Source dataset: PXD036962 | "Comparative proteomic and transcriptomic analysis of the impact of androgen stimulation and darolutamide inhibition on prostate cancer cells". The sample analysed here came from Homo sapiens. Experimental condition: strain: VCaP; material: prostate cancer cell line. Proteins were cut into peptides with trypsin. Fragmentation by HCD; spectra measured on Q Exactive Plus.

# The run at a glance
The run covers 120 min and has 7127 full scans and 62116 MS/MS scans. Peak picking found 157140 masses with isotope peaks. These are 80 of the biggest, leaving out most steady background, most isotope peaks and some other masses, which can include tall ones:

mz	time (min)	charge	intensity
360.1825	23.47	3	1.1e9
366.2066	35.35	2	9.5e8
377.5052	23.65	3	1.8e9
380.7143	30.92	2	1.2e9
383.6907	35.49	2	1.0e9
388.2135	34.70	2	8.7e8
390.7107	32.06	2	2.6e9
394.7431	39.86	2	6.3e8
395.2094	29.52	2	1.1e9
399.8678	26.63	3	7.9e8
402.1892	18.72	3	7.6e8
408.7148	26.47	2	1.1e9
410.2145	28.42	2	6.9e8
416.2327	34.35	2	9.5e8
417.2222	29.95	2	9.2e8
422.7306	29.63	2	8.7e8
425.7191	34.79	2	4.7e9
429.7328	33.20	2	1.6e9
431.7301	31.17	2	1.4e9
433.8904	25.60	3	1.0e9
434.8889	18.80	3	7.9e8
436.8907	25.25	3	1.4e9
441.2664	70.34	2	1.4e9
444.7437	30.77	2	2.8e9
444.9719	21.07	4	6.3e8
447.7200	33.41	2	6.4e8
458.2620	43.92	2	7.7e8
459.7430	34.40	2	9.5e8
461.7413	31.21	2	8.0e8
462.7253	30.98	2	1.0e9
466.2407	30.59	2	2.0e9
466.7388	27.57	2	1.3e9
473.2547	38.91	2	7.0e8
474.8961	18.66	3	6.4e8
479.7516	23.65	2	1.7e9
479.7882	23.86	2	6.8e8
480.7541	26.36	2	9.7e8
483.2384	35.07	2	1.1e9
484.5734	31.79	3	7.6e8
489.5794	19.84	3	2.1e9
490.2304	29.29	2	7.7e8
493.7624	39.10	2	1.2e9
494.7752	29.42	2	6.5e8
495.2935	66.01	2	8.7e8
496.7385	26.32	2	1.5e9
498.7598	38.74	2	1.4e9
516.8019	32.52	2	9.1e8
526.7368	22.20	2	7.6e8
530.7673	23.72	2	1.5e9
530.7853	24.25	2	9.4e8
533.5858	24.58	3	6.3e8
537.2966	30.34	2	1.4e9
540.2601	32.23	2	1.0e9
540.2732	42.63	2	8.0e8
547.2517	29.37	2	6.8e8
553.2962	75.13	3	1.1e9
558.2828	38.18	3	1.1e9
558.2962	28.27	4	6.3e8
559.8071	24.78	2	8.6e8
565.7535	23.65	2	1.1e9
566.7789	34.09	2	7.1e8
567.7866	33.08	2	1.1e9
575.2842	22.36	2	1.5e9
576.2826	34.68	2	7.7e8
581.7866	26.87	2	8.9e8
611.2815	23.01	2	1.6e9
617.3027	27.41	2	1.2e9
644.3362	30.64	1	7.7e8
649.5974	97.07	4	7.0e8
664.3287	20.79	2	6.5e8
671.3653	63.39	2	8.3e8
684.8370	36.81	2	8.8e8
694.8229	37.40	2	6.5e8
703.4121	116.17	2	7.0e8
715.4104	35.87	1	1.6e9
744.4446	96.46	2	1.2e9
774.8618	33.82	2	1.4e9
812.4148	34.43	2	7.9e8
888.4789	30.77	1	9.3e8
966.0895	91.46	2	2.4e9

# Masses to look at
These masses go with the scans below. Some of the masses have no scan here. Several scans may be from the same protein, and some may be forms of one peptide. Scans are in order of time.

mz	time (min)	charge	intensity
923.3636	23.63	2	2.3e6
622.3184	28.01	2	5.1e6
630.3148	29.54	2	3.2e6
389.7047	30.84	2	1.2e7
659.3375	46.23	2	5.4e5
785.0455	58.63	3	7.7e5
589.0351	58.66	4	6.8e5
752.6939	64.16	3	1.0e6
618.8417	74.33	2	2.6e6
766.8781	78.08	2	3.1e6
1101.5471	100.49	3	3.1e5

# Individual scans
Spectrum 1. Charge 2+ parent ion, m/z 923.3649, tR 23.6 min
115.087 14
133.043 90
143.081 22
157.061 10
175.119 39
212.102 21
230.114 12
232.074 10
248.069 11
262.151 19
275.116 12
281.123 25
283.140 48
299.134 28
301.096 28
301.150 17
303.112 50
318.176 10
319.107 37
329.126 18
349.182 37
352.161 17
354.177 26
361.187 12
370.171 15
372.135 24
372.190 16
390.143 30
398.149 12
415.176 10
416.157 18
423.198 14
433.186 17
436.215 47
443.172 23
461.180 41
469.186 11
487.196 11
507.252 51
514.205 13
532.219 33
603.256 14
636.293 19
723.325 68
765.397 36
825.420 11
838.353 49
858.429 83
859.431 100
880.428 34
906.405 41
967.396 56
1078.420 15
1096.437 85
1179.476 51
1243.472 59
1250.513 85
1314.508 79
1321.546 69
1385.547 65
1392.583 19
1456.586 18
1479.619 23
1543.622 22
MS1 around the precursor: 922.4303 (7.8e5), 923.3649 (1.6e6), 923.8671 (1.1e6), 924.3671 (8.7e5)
Interpreted peaks: y1 (175.119); y2 (262.151); y3 (349.182); y4 (436.215); y5 (507.252); y6 (636.293); y7 (723.325); y8 (838.353); y9 (967.396); y10 (1096.437); y11 (1243.472); y12 (1314.508); y13 (1385.547); y14 (1456.586); y15 (1543.622); b2 (143.081); b3 (303.112); b4 (390.143); b5 (461.180); b6 (532.219); b7 (603.256); y10-H2O (1078.420); y11-CH4SO (1179.476); y12-CH4SO (1250.513); y13-CH4SO (1321.546); y14-CH4SO (1392.583); y15-CH4SO (1479.619); b4-H2O (372.135); b5-H2O (443.172); b6-H2O (514.205); a2 (115.087); a3 (275.116); a5 (433.186); int(SAA-H2O) (212.102); int(SAA) (230.114); int(AC(+57.02)) (232.074); int(C(+57.02)S) (248.069); int(AC(+57.02)S-H2O) (301.096); int(SAAA) (301.150); int(AC(+57.02)S) (319.107); imm C(cam) (133.043)
Candidate: AAC(+57.02)SAAAM(+15.99)EEDSEASSSR
Confidence: very high, 99%

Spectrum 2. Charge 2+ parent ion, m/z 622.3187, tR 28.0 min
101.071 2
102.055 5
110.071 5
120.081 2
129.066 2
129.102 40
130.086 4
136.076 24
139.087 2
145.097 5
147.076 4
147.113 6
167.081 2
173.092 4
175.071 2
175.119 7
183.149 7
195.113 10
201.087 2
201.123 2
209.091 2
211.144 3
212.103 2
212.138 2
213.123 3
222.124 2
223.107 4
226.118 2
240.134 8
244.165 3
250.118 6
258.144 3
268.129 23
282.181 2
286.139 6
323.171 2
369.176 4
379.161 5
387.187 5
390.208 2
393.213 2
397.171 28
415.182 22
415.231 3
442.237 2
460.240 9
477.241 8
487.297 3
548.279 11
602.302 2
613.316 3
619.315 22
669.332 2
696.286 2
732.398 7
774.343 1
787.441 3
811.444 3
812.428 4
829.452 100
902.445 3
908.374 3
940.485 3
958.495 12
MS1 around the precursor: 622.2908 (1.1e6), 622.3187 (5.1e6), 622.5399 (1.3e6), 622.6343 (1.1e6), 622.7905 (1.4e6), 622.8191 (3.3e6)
Interpreted peaks: y1 (175.119); y3 (390.208); y4 (477.241); y5 (548.279); y6 (619.315); y7 (732.398); y8 (829.452); y8++ (415.231); y9 (958.495); b2 (286.139); b3 (415.182); y8-H2O (811.444); y8-NH3 (812.428); y9-H2O (940.485); b2-H2O (268.129); b3-H2O (397.171); a2 (258.144); a3 (387.187); p-H2O++ (613.316); int(PI-CO) (183.149); int(PI) (211.144); int(PIA) (282.181); imm E (102.055)
Candidate: (+27.99)-EKEPIAASTNR
Confidence: moderate, 70%
Competing matches: EK(+27.99)EPIAASTNR (very low, 20%)
The fragments leave the site open.

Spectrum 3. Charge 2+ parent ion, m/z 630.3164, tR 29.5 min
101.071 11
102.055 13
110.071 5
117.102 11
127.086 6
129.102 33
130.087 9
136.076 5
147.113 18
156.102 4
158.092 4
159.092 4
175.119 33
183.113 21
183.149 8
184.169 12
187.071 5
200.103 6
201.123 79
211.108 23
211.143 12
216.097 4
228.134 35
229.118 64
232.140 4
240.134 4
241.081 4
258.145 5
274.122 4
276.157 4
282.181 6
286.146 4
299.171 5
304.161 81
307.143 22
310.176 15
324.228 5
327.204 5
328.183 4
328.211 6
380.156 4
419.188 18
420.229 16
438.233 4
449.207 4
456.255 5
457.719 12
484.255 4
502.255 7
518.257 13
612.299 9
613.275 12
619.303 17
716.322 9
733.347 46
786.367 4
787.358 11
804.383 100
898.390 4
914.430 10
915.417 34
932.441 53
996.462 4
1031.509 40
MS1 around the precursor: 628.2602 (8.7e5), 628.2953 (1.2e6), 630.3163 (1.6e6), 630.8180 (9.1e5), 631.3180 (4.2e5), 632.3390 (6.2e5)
Interpreted peaks: y1 (175.119); y2 (304.161); y3 (419.188); y4 (518.257); y5 (619.303); y6 (733.347); y7 (804.383); y8 (932.441); y9 (1031.509); b2 (229.118); b3 (328.183); y1-NH3 (158.092); y6-NH3 (716.322); y7-H2O (786.367); y7-NH3 (787.358); y8-H2O (914.430); y8-NH3 (915.417); y8-H2O++ (457.719); b2-H2O (211.108); b3-H2O (310.176); b4-H2O (438.233); a1 (102.055); a2 (201.123); int(QA) (200.103); int(NT) (216.097); int(VQ) (228.134); int(VQA) (299.171); int(VVQ) (327.204); imm Q (101.071)
Candidate: EVVQANTVDER
Confidence: very high, 99%

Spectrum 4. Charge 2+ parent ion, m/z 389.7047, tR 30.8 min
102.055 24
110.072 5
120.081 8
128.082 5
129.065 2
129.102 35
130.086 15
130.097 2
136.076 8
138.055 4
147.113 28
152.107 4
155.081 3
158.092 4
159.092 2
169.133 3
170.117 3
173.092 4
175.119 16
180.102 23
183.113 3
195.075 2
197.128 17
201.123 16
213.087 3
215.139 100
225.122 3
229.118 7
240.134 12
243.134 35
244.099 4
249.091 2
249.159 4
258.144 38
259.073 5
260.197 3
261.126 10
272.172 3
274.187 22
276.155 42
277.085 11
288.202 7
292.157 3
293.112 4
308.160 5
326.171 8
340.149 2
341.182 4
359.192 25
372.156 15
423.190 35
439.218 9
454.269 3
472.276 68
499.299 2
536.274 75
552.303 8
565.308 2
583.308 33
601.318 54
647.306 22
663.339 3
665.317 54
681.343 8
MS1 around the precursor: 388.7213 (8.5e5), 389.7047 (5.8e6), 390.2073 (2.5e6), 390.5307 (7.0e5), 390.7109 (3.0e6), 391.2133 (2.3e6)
Interpreted peaks: none
Candidate: not identified

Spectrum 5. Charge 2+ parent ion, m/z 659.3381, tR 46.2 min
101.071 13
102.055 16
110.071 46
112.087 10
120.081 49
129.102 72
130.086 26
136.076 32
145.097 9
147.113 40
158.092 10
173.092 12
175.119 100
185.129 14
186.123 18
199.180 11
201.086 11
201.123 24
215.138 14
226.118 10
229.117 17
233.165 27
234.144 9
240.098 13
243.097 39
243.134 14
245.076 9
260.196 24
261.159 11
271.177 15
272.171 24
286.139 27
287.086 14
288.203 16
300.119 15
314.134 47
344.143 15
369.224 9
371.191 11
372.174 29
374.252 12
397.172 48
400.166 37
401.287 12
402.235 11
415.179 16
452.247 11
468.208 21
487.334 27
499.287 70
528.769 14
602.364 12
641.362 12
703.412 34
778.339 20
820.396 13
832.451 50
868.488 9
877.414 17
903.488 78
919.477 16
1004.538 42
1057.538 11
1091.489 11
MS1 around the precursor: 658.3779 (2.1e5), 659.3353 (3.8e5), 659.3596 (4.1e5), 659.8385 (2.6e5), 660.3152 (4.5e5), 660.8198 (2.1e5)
Interpreted peaks: y1 (175.119); y3 (374.252); y4 (487.334); y5 (602.364); y6 (703.412); y7 (832.451); y8 (903.488); y8++ (452.247); y9 (1004.538); b2 (243.097); b3 (314.134); b4 (415.179); y1-NH3 (158.092); b4-H2O (397.172); b5-H2O (468.208); a3 (286.139); imm E (102.055); imm R-NH3 (112.087)
Candidate: (+27.99)-VDATAETDLAKR
Confidence: high, 90%

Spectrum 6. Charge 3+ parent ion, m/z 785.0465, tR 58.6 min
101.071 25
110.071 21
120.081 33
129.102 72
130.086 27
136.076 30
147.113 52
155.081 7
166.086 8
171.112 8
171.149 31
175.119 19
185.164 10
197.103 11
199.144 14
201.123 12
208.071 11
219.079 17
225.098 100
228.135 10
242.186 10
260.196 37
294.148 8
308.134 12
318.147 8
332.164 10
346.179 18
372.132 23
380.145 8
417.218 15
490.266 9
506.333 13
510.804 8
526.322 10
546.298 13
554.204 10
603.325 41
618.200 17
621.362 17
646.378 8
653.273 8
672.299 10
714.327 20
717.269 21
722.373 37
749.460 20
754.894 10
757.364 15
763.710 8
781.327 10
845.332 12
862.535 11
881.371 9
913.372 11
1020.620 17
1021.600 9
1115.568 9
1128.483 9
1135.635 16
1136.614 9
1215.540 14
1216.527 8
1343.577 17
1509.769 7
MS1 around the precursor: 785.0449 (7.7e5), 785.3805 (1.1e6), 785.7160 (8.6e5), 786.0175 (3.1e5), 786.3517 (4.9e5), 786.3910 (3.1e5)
Interpreted peaks: y1 (147.113); y2 (260.196); y4 (506.333); y5 (621.362); y6 (749.460); y7 (862.535); y9 (1020.620); y9++ (510.804); y10 (1135.635); y14++ (754.894); b2 (225.098); b3 (372.132); b5 (618.200); b6 (717.269); b7 (845.332); y1-H2O (129.102); y1-NH3 (130.086); y2-H2O (242.186); b3-CH4SO (308.134); b5-CH4SO (554.204); b6-CH4SO (653.273); b7-CH4SO (781.327); a2 (197.103); p-CH4SO+++ (763.710); int(VQ) (228.135); int(KDFV) (490.266); imm Q (101.071); imm H (110.071); imm F (120.081)
Candidate: SHM(+15.99)MDVQGSTQDSAIKDFVLK
Confidence: high, 95%

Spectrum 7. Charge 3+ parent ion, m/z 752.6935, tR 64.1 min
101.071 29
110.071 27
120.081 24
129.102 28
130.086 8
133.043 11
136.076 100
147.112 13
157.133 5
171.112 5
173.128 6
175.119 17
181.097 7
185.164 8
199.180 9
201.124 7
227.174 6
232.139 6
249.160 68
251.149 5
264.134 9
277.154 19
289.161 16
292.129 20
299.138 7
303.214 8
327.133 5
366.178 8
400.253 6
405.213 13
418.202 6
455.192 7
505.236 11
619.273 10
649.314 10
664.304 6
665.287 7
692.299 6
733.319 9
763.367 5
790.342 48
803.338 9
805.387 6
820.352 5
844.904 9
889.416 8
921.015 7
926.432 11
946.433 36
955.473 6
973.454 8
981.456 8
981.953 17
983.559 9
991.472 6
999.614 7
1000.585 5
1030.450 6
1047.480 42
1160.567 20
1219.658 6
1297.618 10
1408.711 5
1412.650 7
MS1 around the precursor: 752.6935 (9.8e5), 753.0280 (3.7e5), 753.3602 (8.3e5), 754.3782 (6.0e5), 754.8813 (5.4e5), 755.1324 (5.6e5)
Interpreted peaks: y1 (175.119); y2 (232.139); y3 (289.161); y4 (418.202); y5 (505.236); y6 (619.273); y7 (733.319); y8 (790.342); y9 (889.416); y10 (946.433); y11 (1047.480); y12 (1160.567); y13 (1297.618); y13++ (649.314); y14 (1412.650); y15++ (763.367); y16++ (844.904); y17++ (926.432); b2 (277.154); b3 (405.213); y11-NH3 (1030.450); y18-H2O++ (981.456); y18-NH3++ (981.953); a2 (249.160); int(HL) (251.149); int(YQ-CO) (264.134); int(YQ) (292.129); int(YY-CO) (299.138); int(YY) (327.133); int(LDH) (366.178); int(YQY) (455.192); imm Q (101.071); imm H (110.071); imm Y (136.076)
Candidate: LYQYYLDHLTGVGNNSEGGR
Confidence: very high, 99%

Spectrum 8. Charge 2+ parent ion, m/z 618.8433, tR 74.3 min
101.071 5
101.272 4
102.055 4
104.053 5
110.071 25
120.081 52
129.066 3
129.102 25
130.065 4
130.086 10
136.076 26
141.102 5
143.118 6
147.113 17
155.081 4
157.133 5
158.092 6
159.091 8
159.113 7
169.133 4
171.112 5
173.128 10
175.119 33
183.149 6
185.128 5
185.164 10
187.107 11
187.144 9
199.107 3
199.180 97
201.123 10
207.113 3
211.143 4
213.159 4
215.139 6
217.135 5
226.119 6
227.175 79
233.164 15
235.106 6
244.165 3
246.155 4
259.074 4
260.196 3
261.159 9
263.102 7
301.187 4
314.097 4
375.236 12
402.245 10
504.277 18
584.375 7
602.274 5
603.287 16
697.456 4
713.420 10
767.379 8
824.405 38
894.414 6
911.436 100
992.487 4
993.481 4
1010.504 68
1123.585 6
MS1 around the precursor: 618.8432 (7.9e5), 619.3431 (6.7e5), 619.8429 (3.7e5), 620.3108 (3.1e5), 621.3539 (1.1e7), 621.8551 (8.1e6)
Interpreted peaks: y1 (175.119); y2 (246.155); y4 (402.245); y6 (767.379); y7 (824.405); y8 (911.436); y9 (1010.504); y10 (1123.585); b2 (227.175); y1-NH3 (158.092); y5-NH3 (603.287); y8-NH3 (894.414); y9-H2O (992.487); y9-NH3 (993.481); a2 (199.180); int(VA-CO) (143.118); int(VS-CO) (159.113); int(VA) (171.112); int(LV-CO) (185.164); int(VS) (187.107); int(LV) (213.159); imm F (120.081); imm W (159.091)
Candidate: LLVSGFW(+31.99)GVAR
Confidence: high, 90%

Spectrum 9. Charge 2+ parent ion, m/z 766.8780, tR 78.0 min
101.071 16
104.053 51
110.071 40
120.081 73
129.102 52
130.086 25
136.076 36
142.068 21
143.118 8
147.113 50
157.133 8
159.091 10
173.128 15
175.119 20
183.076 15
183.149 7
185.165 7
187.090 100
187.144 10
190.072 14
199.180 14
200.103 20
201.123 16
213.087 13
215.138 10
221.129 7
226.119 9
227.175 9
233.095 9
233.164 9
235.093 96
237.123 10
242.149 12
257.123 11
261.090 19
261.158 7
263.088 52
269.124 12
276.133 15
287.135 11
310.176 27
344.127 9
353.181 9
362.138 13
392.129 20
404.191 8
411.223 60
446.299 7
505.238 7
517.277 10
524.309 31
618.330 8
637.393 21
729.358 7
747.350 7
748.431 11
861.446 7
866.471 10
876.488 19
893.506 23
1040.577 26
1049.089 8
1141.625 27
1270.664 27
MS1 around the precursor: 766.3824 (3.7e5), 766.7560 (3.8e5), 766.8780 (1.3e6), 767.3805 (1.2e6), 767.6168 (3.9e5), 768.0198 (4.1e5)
Interpreted peaks: y1 (147.113); y2 (310.176); y3 (411.223); y4 (524.309); y5 (637.393); y7 (893.506); y8 (1040.577); y9 (1141.625); y10 (1270.664); b2 (263.088); b3 (392.129); y1-H2O (129.102); y1-NH3 (130.086); y6-NH3 (748.431); y7-NH3 (876.488); a2 (235.093); int(IT-CO) (187.144); int(LI-CO) (199.180); int(IT) (215.138); int(LI) (227.175); int(ME-CO) (233.095); int(QL) (242.149); int(QQ) (257.123); int(ME) (261.090); int(FQ) (276.133); int(MET-H2O) (344.127); int(MET) (362.138); int(FQQ) (404.191); int(TFQQ) (505.238); int(FQQL) (517.277); imm Q (101.071); imm M (104.053); imm F (120.081); imm Y (136.076)
Candidate: MMETFQQLITYK
Confidence: very high, 99%

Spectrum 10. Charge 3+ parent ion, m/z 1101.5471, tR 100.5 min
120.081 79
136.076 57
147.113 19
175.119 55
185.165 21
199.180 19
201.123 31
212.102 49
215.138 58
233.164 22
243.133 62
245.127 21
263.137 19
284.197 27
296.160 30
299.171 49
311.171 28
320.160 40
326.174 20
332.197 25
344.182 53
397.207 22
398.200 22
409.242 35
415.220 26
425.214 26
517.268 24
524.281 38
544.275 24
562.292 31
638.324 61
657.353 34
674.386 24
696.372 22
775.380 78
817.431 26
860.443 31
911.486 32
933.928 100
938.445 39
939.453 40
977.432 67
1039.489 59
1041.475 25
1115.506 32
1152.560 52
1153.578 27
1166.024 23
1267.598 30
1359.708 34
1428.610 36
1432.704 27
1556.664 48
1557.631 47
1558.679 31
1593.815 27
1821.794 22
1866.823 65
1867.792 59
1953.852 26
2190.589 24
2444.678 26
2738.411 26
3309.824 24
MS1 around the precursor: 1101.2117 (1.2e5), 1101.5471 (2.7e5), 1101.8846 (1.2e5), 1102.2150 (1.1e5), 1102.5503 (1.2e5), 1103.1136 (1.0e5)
Interpreted peaks: y1 (175.119); y3 (425.214); y4 (524.281); y5 (638.324); y6 (775.380); y7 (938.445); y8 (1039.489); y9 (1152.560); y10 (1267.598); y12 (1556.664); y15 (1866.823); y15++ (933.928); y16 (1953.852); y16++ (977.432); y18++ (1115.506); b2 (243.133); b3 (344.182); b4 (415.220); b5 (562.292); b8 (860.443); y2-NH3 (245.127); b3-H2O (326.174); b4-H2O (397.207); b5-H2O (544.275); b6-H2O (657.353); a2 (215.138); int(LS) (201.123); int(PN) (212.102); int(VY) (263.137); int(ALV) (284.197); int(LNA) (299.171); int(PNV) (311.171); int(TAF) (320.160); int(AFL) (332.197); int(SPNV) (398.200); imm F (120.081); imm Y (136.076); y7 isotope (939.453)
Candidate: IETAFLNALVYLSPNVEC(+57.02)DLTYHNVYSR at M+1
Confidence: very high, 99%

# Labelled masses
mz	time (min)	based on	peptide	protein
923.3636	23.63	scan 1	AAC(+57.02)SAAAM(+15.99)EEDSEASSSR	UBE3A
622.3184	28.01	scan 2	(+27.99)-EKEPIAASTNR (site uncertain)	SPTAN1
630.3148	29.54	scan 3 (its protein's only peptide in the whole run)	EVVQANTVDER	SESN3 (rests on one peptide)
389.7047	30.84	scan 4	unassigned	-
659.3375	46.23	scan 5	(+27.99)-VDATAETDLAKR	PDIA4
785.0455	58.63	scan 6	SHM(+15.99)MDVQGSTQDSAIKDFVLK	PDIA4
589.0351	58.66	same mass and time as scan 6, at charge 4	SHM(+15.99)MDVQGSTQDSAIKDFVLK	PDIA4
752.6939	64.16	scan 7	LYQYYLDHLTGVGNNSEGGR	ATRX
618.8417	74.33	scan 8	LLVSGFW(+31.99)GVAR	DHCR7
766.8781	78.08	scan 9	MMETFQQLITYK	UBE3A
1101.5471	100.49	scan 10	IETAFLNALVYLSPNVEC(+57.02)DLTYHNVYSR at M+1	UBE3A

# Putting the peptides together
- Scans 1, 9 and 10: 3 peptides of Ubiquitin-protein ligase E3A (UBE3A, Q05086). These scans cover residues 196-213, 252-279 and 339-350 of its 875 residues.
- Scans 5 and 6: 2 peptides of Protein disulfide-isomerase A4 (PDIA4, P13667). These scans cover residues 235-246 and 371-391 of its 645 residues.